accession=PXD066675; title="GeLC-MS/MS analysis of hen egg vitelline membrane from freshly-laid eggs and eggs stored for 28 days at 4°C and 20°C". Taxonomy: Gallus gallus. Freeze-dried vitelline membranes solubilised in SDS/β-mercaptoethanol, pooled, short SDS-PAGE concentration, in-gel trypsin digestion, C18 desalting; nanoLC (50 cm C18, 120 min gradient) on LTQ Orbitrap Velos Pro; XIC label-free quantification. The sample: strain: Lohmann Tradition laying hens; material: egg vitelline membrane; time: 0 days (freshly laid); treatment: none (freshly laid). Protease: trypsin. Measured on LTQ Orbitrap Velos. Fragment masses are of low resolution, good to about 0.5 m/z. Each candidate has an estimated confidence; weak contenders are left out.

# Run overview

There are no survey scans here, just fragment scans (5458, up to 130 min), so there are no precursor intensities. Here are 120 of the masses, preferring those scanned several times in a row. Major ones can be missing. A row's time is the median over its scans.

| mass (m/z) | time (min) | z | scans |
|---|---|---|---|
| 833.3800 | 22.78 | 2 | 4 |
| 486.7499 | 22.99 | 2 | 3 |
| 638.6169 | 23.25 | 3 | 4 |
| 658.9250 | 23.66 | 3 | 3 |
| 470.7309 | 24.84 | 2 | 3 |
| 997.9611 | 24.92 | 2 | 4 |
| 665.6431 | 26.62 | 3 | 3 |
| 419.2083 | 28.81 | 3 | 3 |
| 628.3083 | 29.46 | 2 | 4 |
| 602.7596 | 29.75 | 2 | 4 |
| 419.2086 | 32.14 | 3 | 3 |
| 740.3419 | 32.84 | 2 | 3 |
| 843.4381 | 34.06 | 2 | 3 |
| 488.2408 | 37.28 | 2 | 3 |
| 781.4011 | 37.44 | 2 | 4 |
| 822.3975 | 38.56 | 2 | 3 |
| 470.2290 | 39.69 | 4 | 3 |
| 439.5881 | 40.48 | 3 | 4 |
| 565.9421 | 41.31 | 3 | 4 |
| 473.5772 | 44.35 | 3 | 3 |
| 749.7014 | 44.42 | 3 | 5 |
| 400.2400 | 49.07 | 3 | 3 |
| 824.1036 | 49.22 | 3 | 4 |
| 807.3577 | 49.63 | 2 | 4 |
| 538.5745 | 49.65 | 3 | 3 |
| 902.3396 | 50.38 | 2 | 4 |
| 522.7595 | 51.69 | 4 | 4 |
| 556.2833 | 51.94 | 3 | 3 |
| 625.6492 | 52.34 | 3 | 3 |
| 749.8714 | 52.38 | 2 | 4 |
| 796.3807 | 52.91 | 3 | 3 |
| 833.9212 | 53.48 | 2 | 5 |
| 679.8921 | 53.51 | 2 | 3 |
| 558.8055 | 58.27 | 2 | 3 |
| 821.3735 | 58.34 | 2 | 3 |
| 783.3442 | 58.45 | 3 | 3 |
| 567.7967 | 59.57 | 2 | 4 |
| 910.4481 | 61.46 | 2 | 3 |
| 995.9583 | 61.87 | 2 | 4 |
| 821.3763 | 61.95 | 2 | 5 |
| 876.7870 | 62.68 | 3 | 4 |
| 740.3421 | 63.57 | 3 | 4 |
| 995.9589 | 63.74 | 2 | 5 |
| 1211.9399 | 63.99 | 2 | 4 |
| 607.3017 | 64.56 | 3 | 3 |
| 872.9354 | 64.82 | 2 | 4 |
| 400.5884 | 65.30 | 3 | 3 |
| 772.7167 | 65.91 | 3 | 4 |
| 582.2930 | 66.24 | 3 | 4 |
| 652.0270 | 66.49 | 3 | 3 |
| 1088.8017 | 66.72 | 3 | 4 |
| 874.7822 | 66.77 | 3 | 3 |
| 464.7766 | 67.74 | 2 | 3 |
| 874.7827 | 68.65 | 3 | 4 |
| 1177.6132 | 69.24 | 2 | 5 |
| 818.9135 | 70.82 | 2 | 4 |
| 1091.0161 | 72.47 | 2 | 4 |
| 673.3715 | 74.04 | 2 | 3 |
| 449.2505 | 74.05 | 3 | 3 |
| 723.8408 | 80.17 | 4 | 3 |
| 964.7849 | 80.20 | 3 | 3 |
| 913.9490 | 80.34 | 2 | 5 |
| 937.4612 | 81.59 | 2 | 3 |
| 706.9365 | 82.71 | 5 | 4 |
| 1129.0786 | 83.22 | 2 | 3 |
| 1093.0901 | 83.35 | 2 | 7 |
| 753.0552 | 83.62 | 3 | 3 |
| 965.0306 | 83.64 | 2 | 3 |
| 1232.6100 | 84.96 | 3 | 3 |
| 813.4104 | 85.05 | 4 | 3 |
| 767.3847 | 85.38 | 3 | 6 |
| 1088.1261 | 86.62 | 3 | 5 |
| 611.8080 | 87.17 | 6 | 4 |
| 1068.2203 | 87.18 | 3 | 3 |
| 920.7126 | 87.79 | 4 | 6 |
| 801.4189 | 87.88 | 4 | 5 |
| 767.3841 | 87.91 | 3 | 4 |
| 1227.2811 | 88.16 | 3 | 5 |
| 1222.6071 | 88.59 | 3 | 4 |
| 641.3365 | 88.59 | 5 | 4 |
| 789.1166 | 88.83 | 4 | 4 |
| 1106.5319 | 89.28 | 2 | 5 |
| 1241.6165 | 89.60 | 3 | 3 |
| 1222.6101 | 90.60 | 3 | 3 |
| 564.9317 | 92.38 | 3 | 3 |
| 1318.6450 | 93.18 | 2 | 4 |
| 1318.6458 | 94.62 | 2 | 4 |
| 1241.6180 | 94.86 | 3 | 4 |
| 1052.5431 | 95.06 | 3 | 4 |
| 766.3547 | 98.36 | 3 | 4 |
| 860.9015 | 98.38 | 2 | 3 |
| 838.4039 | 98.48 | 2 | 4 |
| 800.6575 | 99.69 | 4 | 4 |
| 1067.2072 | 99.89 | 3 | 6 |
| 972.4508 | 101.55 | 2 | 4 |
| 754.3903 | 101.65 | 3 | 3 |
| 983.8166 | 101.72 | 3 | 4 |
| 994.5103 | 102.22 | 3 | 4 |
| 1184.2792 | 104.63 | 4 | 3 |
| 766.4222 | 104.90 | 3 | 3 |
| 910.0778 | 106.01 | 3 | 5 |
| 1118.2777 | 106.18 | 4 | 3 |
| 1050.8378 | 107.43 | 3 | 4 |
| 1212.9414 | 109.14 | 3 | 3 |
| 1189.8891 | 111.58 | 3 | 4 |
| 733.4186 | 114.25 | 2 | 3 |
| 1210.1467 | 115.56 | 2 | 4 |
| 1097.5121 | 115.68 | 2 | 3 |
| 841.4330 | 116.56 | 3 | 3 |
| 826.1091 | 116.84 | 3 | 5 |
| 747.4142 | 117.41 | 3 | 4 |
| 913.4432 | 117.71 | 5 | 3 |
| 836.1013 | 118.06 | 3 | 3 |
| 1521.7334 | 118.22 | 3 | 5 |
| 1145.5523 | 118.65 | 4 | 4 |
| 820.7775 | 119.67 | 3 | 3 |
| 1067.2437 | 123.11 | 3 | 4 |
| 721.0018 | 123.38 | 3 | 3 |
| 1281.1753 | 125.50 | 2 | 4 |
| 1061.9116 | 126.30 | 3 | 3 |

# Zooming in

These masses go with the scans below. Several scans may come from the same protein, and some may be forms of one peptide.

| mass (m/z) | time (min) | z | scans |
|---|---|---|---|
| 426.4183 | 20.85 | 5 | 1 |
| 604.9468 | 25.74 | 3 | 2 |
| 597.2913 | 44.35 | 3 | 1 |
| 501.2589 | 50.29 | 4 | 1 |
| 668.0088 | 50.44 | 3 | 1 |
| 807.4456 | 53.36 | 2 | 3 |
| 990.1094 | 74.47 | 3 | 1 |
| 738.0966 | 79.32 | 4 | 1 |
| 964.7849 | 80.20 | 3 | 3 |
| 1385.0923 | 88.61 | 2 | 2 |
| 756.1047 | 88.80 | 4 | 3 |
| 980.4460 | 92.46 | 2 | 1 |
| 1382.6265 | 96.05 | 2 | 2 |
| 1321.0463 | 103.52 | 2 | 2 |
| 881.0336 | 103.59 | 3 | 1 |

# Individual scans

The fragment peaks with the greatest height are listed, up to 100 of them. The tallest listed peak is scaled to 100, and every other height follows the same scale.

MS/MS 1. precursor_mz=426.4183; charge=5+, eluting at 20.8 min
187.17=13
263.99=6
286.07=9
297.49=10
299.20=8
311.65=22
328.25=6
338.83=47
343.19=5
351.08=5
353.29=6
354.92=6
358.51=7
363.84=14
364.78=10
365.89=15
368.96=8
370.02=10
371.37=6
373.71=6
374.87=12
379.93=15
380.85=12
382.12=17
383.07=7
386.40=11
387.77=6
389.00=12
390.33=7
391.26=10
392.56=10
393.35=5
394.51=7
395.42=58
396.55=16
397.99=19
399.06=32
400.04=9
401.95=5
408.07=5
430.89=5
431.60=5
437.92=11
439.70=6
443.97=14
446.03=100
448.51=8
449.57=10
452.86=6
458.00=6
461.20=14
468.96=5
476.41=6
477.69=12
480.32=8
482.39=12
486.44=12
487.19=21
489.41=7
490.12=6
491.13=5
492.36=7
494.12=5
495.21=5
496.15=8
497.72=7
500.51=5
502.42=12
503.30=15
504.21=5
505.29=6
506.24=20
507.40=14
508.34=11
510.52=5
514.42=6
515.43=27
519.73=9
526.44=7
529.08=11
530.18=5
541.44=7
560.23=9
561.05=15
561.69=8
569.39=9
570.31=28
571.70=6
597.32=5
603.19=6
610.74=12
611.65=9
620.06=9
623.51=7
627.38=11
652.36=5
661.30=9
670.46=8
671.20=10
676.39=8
Explained peaks: y(4)+ at 461.20, y(6)+ at 676.39, y(6)++ at 338.83, y(7)++ at 395.42, y(8)++ at 446.03, b(9)++ at 519.73, b(10)++ at 570.31, b(11)++ at 620.06
First choice: ALHNADC[Carbamidomethyl]QKTVTISKPC[Carbamidomethyl]GK
Confidence in the match: secure, 99%

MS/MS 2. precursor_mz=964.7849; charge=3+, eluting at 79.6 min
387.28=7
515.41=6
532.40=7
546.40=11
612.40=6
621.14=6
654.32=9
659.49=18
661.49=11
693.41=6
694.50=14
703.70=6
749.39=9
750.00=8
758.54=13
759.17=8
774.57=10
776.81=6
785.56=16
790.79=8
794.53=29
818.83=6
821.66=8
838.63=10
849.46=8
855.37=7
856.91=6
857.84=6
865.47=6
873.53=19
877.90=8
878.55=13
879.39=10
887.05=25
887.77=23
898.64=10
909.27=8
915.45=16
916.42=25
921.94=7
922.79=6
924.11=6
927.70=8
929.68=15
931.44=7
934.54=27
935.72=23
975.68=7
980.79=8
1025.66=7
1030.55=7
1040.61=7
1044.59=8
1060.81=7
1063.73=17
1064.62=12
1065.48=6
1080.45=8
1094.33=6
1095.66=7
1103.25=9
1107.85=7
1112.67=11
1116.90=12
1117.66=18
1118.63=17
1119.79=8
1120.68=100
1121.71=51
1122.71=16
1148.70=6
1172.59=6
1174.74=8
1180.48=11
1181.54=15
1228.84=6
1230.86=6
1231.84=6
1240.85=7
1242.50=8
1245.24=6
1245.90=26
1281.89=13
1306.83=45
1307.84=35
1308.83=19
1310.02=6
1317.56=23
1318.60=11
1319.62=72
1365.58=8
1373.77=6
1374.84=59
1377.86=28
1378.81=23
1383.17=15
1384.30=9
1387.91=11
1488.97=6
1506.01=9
Explained peaks: y(5)+ at 546.40, y(6)+ at 659.49, y(7)+ at 774.57, y(8)+ at 934.54, y(9)+ at 1063.73, y(10)+ at 1120.68, y(11)+ at 1306.83, y(12)+ at 1377.86, y(13)+ at 1506.01, y(18)++ at 1116.90, y(21)++ at 1245.24, b(5)+ at 532.40, b(6)+ at 661.49, b(7)+ at 821.66, b(9)+ at 1112.67, b(10)+ at 1240.85, b(10)++ at 621.14, b(11)+ at 1387.91, b(11)++ at 694.50, b(12)++ at 758.54, b(14)++ at 887.05, b(15)++ at 915.45, b(18)++ at 1117.66, b(21)++ at 1281.89, b(22)++ at 1317.56, b(5)-NH3+ at 515.41, b(9)-NH3+ at 1095.66, y(9)+ M+1 at 1064.62, y(10)+ M+1 at 1121.71, y(11)+ M+1 at 1307.84, y(12)+ M+1 at 1378.81
First choice: KQFGAEC[Carbamidomethyl]KYQFQAWGEC[Carbamidomethyl]DLNTALK
Confidence in the match: secure, 99%

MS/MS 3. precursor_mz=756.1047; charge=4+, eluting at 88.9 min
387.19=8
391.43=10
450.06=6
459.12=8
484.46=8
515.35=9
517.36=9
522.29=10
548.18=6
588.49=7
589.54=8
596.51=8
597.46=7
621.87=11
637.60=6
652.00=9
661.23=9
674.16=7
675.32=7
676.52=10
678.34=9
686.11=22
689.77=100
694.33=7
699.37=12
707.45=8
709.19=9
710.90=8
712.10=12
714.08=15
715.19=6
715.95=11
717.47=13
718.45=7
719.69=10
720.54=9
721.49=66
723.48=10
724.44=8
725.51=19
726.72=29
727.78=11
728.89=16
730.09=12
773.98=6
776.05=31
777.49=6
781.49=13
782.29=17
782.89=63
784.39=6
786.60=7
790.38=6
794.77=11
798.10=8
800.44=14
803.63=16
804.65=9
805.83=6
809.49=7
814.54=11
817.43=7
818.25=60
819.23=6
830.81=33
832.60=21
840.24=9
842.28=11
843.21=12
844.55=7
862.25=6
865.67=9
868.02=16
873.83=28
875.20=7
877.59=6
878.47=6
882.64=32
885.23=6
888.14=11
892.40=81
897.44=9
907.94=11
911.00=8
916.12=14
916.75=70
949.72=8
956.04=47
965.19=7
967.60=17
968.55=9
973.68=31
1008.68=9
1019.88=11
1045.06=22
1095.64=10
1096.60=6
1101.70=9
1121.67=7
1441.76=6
Explained peaks: y(4)+ at 517.36, y(5)+ at 588.49, y(7)+ at 803.63, y(8)+ at 916.75, y(8)++ at 459.12, y(10)++ at 596.51, y(11)++ at 661.23, y(13)+++ at 522.29, y(14)++ at 818.25, y(17)++ at 1019.88, y(20)+++ at 830.81, y(22)+++ at 897.44, b(15)++ at 916.12, y(7)-NH3+ at 786.60, b(5)-H2O+ at 515.35, b(8)-NH3+ at 967.60, b(9)-NH3+ at 1095.64, b(12)-NH3+ at 1441.76, y(12)++ or y(6)+ at 689.77, y(7)+ M+1 at 804.65, b(8)-NH3+ M+1 at 968.55, b(9)-NH3+ M+1 at 1096.60
First choice: QFGAEC[Carbamidomethyl]KYQFQAWGEC[Carbamidomethyl]DLNTALKTR
Confidence in the match: secure, 99%

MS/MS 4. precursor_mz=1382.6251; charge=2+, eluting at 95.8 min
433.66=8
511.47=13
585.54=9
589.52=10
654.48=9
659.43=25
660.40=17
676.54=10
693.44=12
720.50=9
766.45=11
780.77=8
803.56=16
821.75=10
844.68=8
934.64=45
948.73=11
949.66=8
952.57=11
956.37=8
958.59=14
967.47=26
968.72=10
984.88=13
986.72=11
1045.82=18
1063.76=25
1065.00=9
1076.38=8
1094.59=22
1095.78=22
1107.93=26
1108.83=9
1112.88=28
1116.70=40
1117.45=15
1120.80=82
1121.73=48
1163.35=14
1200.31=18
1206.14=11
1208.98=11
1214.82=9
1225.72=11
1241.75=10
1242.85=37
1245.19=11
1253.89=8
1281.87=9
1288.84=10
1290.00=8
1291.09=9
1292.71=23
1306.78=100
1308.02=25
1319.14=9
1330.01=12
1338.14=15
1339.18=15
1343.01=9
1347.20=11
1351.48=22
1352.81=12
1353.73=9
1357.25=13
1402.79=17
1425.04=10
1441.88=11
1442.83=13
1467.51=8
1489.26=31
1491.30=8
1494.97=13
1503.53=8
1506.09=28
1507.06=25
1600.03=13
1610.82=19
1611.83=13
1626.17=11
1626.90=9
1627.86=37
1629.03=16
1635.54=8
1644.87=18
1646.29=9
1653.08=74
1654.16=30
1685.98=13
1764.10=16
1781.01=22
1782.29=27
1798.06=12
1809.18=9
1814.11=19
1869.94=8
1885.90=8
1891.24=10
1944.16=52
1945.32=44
Compared with scan 2, the neutral mass is about 128.10 Da lighter. The peaks in common include scan 2's y(6)+, y(8)+, y(9)+, y(10)+, y(11)+, y(13)+ and y(18)++. Shifted by that mass: scan 2's b(7)+ to 693.44 (b(6)+ here), b(9)+ to 984.88 (b(8)+ here), b(10)+ to 1112.88 (b(9)+ here).
Explained peaks: y(6)+ at 659.43, y(8)+ at 934.64, y(9)+ at 1063.76, y(10)+ at 1120.80, y(11)+ at 1306.78, y(13)+ at 1506.09, y(14)+ at 1653.08, y(15)+ at 1781.01, y(16)+ at 1944.16, y(18)++ at 1116.70, b(6)+ at 693.44, b(7)+ at 821.75, b(8)+ at 984.88, b(9)+ at 1112.88, b(13)+ at 1644.87, y(9)-H2O+ at 1045.82, y(11)-H2O+ at 1288.84, b(6)-NH3+ at 676.54, b(7)-H2O+ at 803.56, b(9)-H2O+ at 1094.59, b(9)-NH3+ at 1095.78, b(10)-H2O+ at 1241.75, b(10)-NH3+ at 1242.85, b(12)-NH3+ at 1441.88, b(13)-H2O+ at 1626.90, b(13)-NH3+ at 1627.86, a(8)+ at 956.37, y(10)+ M+1 at 1121.73, y(11)-H2O+ M+1 at 1290.00, y(13)+ M+1 at 1507.06, b(13)-NH3+ M+1 at 1629.03, y(14)+ M+1 at 1654.16, y(16)+ M+1 at 1945.32
First choice: QFGAEC[Carbamidomethyl]KYQFQAWGEC[Carbamidomethyl]DLNTALK
Confidence in the match: secure, 99%

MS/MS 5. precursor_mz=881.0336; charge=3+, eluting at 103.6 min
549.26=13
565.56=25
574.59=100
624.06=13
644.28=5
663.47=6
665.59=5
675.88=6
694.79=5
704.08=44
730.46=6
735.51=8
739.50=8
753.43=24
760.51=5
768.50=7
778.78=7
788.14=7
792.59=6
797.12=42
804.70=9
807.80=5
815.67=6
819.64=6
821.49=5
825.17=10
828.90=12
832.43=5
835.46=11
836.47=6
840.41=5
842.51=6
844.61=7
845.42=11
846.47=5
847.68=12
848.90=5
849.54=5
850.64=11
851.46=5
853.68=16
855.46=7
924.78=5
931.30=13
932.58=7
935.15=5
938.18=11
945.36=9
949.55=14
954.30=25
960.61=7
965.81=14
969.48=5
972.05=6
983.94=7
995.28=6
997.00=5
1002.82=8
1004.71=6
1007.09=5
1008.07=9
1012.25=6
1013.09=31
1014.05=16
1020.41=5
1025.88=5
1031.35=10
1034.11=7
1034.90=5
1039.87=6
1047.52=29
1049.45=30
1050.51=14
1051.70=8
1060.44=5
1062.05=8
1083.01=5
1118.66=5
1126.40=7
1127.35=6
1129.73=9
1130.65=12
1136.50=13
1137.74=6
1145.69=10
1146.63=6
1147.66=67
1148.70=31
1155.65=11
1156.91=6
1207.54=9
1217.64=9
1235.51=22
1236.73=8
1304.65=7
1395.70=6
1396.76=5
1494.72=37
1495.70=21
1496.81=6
Explained peaks: y(6)+ at 663.47, y(8)+ at 835.46, y(9)+ at 949.55, y(10)+ at 1050.51, y(11)+ at 1147.66, y(11)++ at 574.59, y(12)++ at 624.06, y(13)++ at 704.08, y(14)++ at 753.43, y(15)++ at 797.12, y(17)++ at 954.30, b(5)+ at 549.26, b(8)+ at 1049.45, b(9)+ at 1136.50, b(10)+ at 1235.51, b(11)+ at 1395.70, b(12)+ at 1494.72, b(7)-H2O+ at 845.42, b(10)-H2O+ at 1217.64, a(10)+ at 1207.54, y(8)+ M+1 at 836.47, b(7)-H2O+ M+1 at 846.47, y(10)+ M+1 at 1051.70, y(11)+ M+1 at 1148.70, b(11)+ M+1 at 1396.76, b(12)+ M+1 at 1495.70
First choice: SDC[Carbamidomethyl]GEWQWSVC[Carbamidomethyl]VPTNGDC[Carbamidomethyl]GLGTR
Confidence in the match: secure, 99%

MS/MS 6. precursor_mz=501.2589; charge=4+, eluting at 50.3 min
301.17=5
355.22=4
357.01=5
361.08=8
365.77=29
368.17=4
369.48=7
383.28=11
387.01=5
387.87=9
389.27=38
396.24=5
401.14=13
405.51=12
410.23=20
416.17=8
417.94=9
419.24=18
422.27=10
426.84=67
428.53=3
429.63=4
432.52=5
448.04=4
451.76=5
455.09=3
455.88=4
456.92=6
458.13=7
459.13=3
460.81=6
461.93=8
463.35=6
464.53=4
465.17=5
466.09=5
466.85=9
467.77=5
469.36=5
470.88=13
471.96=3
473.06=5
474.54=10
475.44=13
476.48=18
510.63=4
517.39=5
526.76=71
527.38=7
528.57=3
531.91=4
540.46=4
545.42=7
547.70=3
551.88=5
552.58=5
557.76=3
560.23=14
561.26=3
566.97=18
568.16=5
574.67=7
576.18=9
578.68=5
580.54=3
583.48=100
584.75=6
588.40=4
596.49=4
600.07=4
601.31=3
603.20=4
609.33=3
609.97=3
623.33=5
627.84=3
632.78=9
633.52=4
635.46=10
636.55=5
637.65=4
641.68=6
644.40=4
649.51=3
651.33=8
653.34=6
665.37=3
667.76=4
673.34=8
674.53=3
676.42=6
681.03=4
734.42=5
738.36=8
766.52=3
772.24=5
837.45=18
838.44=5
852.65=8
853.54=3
Explained peaks: y(8)+ at 852.65, y(8)++ at 426.84, y(9)++ at 476.48, y(11)++ at 583.48, y(11)+++ at 389.27, y(12)++ at 632.78, b(5)+ at 651.33, b(7)+ at 837.45, b(7)++ at 419.24, b(10)++ at 576.18, b(10)-H2O++ at 566.97, y(10)++ or b(9)++ at 526.76, b(6)+ or b(14)++ at 738.36, b(7)+ M+1 at 838.44, y(8)+ M+1 at 853.54
First choice: TREYTSVITVPNGGHWGK
Confidence in the match: secure, 99%

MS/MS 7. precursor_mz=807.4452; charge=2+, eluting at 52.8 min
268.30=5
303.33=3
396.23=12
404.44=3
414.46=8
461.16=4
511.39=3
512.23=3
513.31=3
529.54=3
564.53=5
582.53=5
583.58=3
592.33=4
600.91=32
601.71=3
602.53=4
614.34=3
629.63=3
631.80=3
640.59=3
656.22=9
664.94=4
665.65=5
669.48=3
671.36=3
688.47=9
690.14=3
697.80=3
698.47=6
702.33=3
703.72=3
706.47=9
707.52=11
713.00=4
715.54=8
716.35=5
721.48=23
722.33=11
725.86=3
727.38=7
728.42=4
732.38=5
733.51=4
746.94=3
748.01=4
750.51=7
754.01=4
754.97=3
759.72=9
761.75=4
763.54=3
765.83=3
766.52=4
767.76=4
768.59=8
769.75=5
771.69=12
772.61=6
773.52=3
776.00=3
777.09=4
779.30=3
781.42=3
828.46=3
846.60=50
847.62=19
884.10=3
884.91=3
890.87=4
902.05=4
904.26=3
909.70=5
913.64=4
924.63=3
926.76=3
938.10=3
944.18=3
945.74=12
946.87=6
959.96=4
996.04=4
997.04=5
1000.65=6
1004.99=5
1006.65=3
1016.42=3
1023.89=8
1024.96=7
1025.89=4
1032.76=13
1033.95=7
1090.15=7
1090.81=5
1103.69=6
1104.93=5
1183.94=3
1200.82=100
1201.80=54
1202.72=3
Explained peaks: y(4)+ at 404.44, y(7)+ at 688.47, y(8)+ at 759.72, y(9)+ at 846.60, y(10)+ at 945.74, y(11)+ at 1032.76, y(12)+ at 1103.69, y(13)+ at 1200.82, y(13)++ at 600.91, y(15)++ at 715.54, b(4)+ at 414.46, b(5)+ at 511.39, b(6)+ at 582.53, b(7)+ at 669.48, b(8)+ at 768.59, y(14)-H2O++ at 656.22, y(15)-H2O++ at 706.47, b(3)-H2O+ at 268.30, b(4)-H2O+ at 396.23, b(6)-H2O+ at 564.53, b(10)-NH3+ at 909.70, b(6)+ M+1 at 583.58, b(8)+ M+1 at 769.75, y(9)+ M+1 at 847.62, y(10)+ M+1 at 946.87, y(11)+ M+1 at 1033.95, y(13)+ M+1 at 1201.80
First choice: ALTQPASVSANLGGTVK
Confidence in the match: secure, 99%

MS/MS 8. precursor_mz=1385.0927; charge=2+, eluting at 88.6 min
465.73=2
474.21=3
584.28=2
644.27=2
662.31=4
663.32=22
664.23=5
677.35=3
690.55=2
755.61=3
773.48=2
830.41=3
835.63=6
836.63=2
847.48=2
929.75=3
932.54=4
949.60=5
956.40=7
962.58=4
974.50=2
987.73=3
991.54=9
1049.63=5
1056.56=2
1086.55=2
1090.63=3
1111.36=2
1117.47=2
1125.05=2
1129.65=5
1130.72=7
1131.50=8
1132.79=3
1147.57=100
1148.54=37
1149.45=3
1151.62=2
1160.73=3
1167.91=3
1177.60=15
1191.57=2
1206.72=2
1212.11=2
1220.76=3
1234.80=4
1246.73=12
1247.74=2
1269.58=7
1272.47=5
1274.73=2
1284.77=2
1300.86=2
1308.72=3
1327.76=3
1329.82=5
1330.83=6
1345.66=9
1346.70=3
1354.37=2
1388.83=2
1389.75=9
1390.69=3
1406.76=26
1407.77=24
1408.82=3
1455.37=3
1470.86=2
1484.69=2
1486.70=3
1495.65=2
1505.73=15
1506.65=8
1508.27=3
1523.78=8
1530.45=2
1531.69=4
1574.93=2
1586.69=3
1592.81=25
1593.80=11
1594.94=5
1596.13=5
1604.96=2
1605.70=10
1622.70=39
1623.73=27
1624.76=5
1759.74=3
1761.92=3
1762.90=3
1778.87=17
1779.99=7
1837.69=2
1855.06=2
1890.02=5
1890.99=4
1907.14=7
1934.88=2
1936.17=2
Compared with scan 5, the neutral mass is about 128.09 Da heavier. Recurring here: that scan's y(6)+, y(9)+ and y(11)+. Shifted by that mass: scan 5's b(5)+ to 677.35 (b(6)+ here), b(8)+ to 1177.60 (b(9)+ here), b(11)+ to 1523.78 (b(12)+ here), b(12)+ to 1622.70 (b(13)+ here).
Explained peaks: y(6)+ at 663.32, y(9)+ at 949.60, y(11)+ at 1147.57, y(12)+ at 1246.73, y(13)+ at 1406.76, y(15)+ at 1592.81, y(16)+ at 1778.87, b(6)+ at 677.35, b(8)+ at 991.54, b(9)+ at 1177.60, b(12)+ at 1523.78, b(13)+ at 1622.70, b(16)+ at 1934.88, y(9)-NH3+ at 932.54, y(11)-H2O+ at 1129.65, y(13)-NH3+ at 1389.75, y(16)-NH3+ at 1761.92, y(17)-NH3+ at 1890.02, b(4)-NH3+ at 474.21, b(8)-NH3+ at 974.50, b(11)-H2O+ at 1345.66, b(13)-NH3+ at 1605.70, y(14)+ or b(12)-H2O+ at 1505.73, y(6)+ M+1 at 664.23, y(11)+ M+1 at 1148.54, y(12)+ M+1 at 1247.74, y(13)-NH3+ M+1 at 1390.69, y(13)+ M+1 at 1407.77, y(15)+ M+1 at 1593.80, b(13)+ M+1 at 1623.73, y(16)-NH3+ M+1 at 1762.90, y(16)+ M+1 at 1779.99, y(17)-NH3+ M+1 at 1890.99
First choice: KSDC[Carbamidomethyl]GEWQWSVC[Carbamidomethyl]VPTNGDC[Carbamidomethyl]GLGTR
Confidence in the match: secure, 99%

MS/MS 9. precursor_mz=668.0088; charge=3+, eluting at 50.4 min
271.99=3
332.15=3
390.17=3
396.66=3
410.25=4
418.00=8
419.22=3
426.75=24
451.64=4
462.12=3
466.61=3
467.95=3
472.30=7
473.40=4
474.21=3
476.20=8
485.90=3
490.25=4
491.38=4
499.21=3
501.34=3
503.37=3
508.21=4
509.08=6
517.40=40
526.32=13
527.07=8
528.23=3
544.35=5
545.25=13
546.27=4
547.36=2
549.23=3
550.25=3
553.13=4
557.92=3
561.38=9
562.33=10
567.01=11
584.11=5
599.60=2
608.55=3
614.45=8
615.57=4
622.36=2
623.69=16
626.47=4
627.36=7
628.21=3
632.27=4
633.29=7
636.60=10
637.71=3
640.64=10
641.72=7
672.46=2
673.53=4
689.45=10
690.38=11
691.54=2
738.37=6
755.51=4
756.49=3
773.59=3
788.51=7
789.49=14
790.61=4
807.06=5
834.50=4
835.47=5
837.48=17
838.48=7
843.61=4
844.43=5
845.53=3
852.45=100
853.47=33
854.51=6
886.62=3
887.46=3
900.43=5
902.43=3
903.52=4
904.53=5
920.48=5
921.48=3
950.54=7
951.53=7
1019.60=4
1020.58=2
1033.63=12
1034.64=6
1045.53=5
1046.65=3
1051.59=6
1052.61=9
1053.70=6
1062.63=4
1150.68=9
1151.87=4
Same neutral mass as scan 6, at another charge and at about the same time. The peaks in common include that scan's b(7)+, y(8)+ and y(8)++.
Explained peaks: y(3)+ at 390.17, y(8)+ at 852.45, y(8)++ at 426.75, y(9)+ at 951.53, y(10)+ at 1052.61, y(10)++ at 527.07, b(4)+ at 550.25, b(7)+ at 837.48, b(8)+ at 950.54, b(9)+ at 1051.59, b(9)++ at 526.32, b(10)+ at 1150.68, y(8)-H2O+ at 834.50, b(9)-H2O+ at 1033.63, b(9)-H2O++ at 517.40, b(10)-H2O++ at 567.01, y(9)++ or b(8)++ at 476.20, b(7)+ M+1 at 838.48, y(8)+ M+1 at 853.47, b(9)-H2O+ M+1 at 1034.64, y(10)+ M+1 at 1053.70, b(10)+ M+1 at 1151.87
First choice: TREYTSVITVPNGGHWGK
Confidence in the match: secure, 99%

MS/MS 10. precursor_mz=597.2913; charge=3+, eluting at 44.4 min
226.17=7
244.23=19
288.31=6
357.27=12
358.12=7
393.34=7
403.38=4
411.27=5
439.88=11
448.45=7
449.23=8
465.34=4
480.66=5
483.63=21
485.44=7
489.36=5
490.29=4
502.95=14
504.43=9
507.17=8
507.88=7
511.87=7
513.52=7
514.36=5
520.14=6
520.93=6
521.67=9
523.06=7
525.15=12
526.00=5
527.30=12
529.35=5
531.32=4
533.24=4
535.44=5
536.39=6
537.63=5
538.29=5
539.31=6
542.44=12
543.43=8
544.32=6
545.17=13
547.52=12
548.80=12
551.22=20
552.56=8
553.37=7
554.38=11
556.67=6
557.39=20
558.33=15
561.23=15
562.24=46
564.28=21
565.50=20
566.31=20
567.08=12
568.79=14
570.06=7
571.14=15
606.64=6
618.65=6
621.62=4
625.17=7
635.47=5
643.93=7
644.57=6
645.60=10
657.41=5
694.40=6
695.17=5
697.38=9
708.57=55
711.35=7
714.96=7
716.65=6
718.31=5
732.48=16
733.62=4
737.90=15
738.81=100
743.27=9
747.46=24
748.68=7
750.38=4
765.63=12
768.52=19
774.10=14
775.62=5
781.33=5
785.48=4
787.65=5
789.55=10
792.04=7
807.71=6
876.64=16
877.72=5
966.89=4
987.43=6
Explained peaks: y(3)+ at 357.27, y(4)+ at 504.43, y(6)+ at 747.46, y(7)+ at 876.64, y(8)++ at 502.95, y(11)++ at 645.60, b(6)-H2O+ at 697.38, b(12)-H2O++ at 708.57, y(2)+ or b(2)+ at 244.23, b(13)++ or y(13)++ at 774.10, y(7)+ M+1 at 877.72
First choice: ENEKVDAQEENFLPK
Confidence in the match: secure, 99%

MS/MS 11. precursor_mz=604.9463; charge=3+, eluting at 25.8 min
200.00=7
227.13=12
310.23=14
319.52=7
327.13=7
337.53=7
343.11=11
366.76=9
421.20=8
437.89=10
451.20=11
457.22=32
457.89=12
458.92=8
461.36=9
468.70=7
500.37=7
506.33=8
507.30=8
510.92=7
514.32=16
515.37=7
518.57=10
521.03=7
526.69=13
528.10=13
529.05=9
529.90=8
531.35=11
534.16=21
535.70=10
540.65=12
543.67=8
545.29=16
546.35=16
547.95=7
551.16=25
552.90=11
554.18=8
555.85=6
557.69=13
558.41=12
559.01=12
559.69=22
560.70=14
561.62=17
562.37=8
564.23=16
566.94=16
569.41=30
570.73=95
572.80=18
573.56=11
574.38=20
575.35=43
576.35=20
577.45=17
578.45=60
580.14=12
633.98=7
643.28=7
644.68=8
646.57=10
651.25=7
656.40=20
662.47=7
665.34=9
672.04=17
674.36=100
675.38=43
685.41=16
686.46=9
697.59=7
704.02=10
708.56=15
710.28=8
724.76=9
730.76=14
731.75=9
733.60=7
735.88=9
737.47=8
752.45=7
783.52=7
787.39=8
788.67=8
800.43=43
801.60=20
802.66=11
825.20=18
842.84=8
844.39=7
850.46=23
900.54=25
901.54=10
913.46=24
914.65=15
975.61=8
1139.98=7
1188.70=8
Explained peaks: y(2)+ at 310.23, y(5)+ at 685.41, y(6)+ at 800.43, y(7)+ at 913.46, y(7)++ at 457.22, y(9)++ at 570.73, b(4)+ at 575.35, b(5)+ at 674.36, b(7)+ at 900.54, b(12)++ at 752.45, b(5)-H2O+ at 656.40, b(9)-H2O++ at 555.85, b(4)+ M+1 at 576.35, b(5)+ M+1 at 675.38, y(5)+ M+1 at 686.46, y(6)+ M+1 at 801.60, b(7)+ M+1 at 901.54, y(7)+ M+1 at 914.65
First choice: C[Carbamidomethyl]REEVPELDC[Carbamidomethyl]SKYK
Confidence in the match: secure, 99%

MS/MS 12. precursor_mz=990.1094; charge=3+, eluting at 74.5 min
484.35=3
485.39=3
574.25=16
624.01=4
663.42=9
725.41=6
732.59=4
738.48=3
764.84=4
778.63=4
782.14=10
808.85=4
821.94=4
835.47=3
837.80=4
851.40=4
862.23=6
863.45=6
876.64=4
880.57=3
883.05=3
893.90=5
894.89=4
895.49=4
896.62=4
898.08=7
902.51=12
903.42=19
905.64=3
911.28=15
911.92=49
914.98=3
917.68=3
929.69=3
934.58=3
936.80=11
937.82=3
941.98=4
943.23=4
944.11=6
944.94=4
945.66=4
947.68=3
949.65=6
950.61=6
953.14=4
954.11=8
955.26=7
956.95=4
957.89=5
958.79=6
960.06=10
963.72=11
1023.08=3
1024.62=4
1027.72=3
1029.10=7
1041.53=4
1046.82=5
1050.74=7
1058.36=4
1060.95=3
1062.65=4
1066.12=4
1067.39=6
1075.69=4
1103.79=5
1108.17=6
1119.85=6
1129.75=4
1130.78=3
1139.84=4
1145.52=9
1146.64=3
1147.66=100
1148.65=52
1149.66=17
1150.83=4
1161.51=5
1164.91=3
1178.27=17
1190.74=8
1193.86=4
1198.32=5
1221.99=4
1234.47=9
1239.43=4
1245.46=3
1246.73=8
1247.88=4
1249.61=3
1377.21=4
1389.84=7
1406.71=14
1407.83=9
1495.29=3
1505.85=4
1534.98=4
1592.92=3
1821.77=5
Compared with scan 8, the neutral mass is about 199.14 Da heavier. Recurring here: scan 8's y(6)+, y(9)+, y(11)+, y(12)+, y(13)+ and y(15)+. Shifted by that mass: scan 8's b(6)+ to 876.64 (b(8)+ here), b(8)+ to 1190.74 (b(10)+ here).
Explained peaks: y(6)+ at 663.42, y(8)+ at 835.47, y(9)+ at 949.65, y(11)+ at 1147.66, y(11)++ at 574.25, y(12)+ at 1246.73, y(13)+ at 1406.71, y(14)+ at 1505.85, y(15)+ at 1592.92, y(17)++ at 954.11, b(8)+ at 876.64, b(9)+ at 1062.65, b(10)+ at 1190.74, b(13)++ at 782.14, b(15)++ at 911.28, b(16)++ at 960.06, b(15)-H2O++ at 902.51, y(11)+ M+1 at 1148.65, y(12)+ M+1 at 1247.88, y(13)+ M+1 at 1407.83
First choice: AKKSDC[Carbamidomethyl]GEWQWSVC[Carbamidomethyl]VPTNGDC[Carbamidomethyl]GLGTR
Confidence in the match: secure, 99%

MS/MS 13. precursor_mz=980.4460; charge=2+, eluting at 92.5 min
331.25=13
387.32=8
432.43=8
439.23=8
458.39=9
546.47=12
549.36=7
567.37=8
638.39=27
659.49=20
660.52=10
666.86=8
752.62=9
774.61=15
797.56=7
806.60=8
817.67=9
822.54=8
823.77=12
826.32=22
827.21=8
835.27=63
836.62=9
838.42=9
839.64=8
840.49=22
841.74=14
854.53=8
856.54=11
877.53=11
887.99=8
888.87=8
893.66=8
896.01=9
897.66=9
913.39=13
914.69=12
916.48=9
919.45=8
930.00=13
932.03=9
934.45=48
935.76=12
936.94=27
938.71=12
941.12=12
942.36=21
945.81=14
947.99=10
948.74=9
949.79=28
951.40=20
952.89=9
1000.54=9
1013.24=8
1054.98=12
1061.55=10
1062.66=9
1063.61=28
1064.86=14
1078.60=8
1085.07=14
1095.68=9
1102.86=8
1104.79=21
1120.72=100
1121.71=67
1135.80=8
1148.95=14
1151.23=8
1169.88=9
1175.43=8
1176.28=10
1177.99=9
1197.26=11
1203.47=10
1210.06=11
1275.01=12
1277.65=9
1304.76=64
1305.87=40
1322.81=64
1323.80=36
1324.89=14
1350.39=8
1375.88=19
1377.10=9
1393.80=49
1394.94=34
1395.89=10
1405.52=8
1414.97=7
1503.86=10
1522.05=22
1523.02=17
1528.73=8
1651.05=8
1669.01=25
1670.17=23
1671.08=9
Against scan 4, the neutral mass is about 804.36 Da lighter. The peaks in common include scan 4's y(6)+, y(8)+, y(9)+ and y(10)+. Shifted by that mass: that scan's b(13)+ to 840.49 (b(6)+ here).
Explained peaks: y(3)+ at 331.25, y(4)+ at 432.43, y(5)+ at 546.47, y(6)+ at 659.49, y(7)+ at 774.61, y(8)+ at 934.45, y(9)+ at 1063.61, y(10)+ at 1120.72, y(11)+ at 1322.81, y(12)+ at 1393.80, y(14)+ at 1669.01, y(14)++ at 835.27, b(3)+ at 439.23, b(4)+ at 567.37, b(5)+ at 638.39, b(6)+ at 840.49, b(7)+ at 897.66, b(11)+ at 1414.97, b(12)+ at 1528.73, y(10)-H2O+ at 1102.86, y(13)-H2O+ at 1503.86, y(14)-H2O+ at 1651.05, b(4)-H2O+ at 549.36, b(6)-H2O+ at 822.54, y(6)+ M+1 at 660.52, y(10)+ M+1 at 1121.71, y(11)+ M+1 at 1323.80, y(12)+ M+1 at 1394.94, y(14)+ M+1 at 1670.17
First choice: YQFQAW[Oxidation]GEC[Carbamidomethyl]DLNTALK
Confidence in the match: probable, 90%

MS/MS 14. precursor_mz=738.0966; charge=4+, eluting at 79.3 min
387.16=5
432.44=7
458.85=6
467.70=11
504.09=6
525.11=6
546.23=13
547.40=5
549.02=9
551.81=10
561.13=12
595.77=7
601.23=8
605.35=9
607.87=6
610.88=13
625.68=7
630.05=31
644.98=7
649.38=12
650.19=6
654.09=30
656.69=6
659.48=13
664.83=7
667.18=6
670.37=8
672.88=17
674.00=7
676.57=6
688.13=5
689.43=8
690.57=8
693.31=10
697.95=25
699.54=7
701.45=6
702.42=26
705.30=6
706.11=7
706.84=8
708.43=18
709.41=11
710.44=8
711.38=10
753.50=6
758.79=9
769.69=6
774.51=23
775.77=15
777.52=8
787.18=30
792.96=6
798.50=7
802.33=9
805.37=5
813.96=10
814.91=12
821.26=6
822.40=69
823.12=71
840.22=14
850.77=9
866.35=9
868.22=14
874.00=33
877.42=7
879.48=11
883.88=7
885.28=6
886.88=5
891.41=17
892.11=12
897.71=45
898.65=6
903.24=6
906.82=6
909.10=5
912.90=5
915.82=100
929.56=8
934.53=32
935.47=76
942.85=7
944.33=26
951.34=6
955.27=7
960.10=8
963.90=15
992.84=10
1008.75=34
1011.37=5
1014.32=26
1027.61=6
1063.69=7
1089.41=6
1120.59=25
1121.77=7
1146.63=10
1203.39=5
Explained peaks: nothing assigned
First choice: no peptide assigned

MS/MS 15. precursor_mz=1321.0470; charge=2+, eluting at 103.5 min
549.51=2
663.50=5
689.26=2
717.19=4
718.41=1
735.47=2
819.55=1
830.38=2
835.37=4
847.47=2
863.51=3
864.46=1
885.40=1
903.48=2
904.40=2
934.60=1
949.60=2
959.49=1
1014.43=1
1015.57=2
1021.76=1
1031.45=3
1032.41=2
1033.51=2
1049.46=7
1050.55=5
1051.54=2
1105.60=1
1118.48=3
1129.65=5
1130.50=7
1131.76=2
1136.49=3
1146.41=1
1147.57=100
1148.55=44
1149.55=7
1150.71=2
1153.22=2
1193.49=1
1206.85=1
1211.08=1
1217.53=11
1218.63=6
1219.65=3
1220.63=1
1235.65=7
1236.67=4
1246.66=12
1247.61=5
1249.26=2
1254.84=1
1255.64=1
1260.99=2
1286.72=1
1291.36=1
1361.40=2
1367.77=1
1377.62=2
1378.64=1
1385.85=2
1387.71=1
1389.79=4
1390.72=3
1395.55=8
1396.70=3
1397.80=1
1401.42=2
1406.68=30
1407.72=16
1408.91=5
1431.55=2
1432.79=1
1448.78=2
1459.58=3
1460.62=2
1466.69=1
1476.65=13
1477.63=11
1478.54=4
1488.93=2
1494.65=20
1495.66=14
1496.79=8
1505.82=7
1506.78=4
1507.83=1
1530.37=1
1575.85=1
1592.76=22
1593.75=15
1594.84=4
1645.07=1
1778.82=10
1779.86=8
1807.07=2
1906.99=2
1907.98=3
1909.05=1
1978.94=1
Same neutral mass as scan 5, in a different charge state and at about the same time. The peaks in common include that scan's b(9)+, b(10)+, b(11)+, b(12)+, y(6)+, y(9)+, y(10)+ and y(11)+.
Explained peaks: y(6)+ at 663.50, y(9)+ at 949.60, y(10)+ at 1050.55, y(11)+ at 1147.57, y(12)+ at 1246.66, y(13)+ at 1406.68, y(14)+ at 1505.82, y(15)+ at 1592.76, y(16)+ at 1778.82, b(6)+ at 735.47, b(7)+ at 863.51, b(8)+ at 1049.46, b(9)+ at 1136.49, b(10)+ at 1235.65, b(11)+ at 1395.55, b(12)+ at 1494.65, y(11)-H2O+ at 1129.65, y(11)-NH3+ at 1130.50, y(13)-NH3+ at 1389.79, b(6)-H2O+ at 717.19, b(8)-H2O+ at 1031.45, b(9)-H2O+ at 1118.48, b(10)-H2O+ at 1217.53, b(12)-H2O+ at 1476.65, b(7)+ M+1 at 864.46, y(10)+ M+1 at 1051.54, y(11)+ M+1 at 1148.55, b(10)+ M+1 at 1236.67, y(12)+ M+1 at 1247.61, y(13)-NH3+ M+1 at 1390.72, b(11)+ M+1 at 1396.70, y(13)+ M+1 at 1407.72, b(12)+ M+1 at 1495.66, y(14)+ M+1 at 1506.78, y(15)+ M+1 at 1593.75, y(16)+ M+1 at 1779.86
First choice: SDC[Carbamidomethyl]GEWQWSVC[Carbamidomethyl]VPTNGDC[Carbamidomethyl]GLGTR
Confidence in the match: secure, 99%

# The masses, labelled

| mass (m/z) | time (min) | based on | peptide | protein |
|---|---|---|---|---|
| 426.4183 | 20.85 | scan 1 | ALHNADC[Carbamidomethyl]QKTVTISKPC[Carbamidomethyl]GK | PTN |
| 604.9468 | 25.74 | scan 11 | C[Carbamidomethyl]REEVPELDC[Carbamidomethyl]SKYK | SPINK5 |
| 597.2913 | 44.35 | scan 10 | ENEKVDAQEENFLPK | SULF2 |
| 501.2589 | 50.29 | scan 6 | TREYTSVITVPNGGHWGK | VMO1 |
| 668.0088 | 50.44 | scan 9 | TREYTSVITVPNGGHWGK | VMO1 |
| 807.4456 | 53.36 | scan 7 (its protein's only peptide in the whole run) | ALTQPASVSANLGGTVK | Ig-like domain-containing protein (A0A8V1A3B5) (rests on one peptide) |
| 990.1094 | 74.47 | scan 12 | AKKSDC[Carbamidomethyl]GEWQWSVC[Carbamidomethyl]VPTNGDC[Carbamidomethyl]GLGTR | PTN |
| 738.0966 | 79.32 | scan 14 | unlabelled | - |
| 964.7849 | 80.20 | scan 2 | KQFGAEC[Carbamidomethyl]KYQFQAWGEC[Carbamidomethyl]DLNTALK | PTN |
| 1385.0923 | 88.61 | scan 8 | KSDC[Carbamidomethyl]GEWQWSVC[Carbamidomethyl]VPTNGDC[Carbamidomethyl]GLGTR | PTN |
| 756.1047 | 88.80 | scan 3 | QFGAEC[Carbamidomethyl]KYQFQAWGEC[Carbamidomethyl]DLNTALKTR | PTN |
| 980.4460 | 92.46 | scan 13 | YQFQAW[Oxidation]GEC[Carbamidomethyl]DLNTALK | PTN |
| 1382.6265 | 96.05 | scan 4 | QFGAEC[Carbamidomethyl]KYQFQAWGEC[Carbamidomethyl]DLNTALK | PTN |
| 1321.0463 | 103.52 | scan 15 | SDC[Carbamidomethyl]GEWQWSVC[Carbamidomethyl]VPTNGDC[Carbamidomethyl]GLGTR | PTN |
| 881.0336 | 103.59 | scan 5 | SDC[Carbamidomethyl]GEWQWSVC[Carbamidomethyl]VPTNGDC[Carbamidomethyl]GLGTR | PTN |

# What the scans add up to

- Scans 1, 2, 3, 4, 5, 8, 12, 13 and 15: 8 peptides of Pleiotrophin (PTN, P32760). These scans cover residues 40-65, 91-116 and 123-141 of its 165 residues.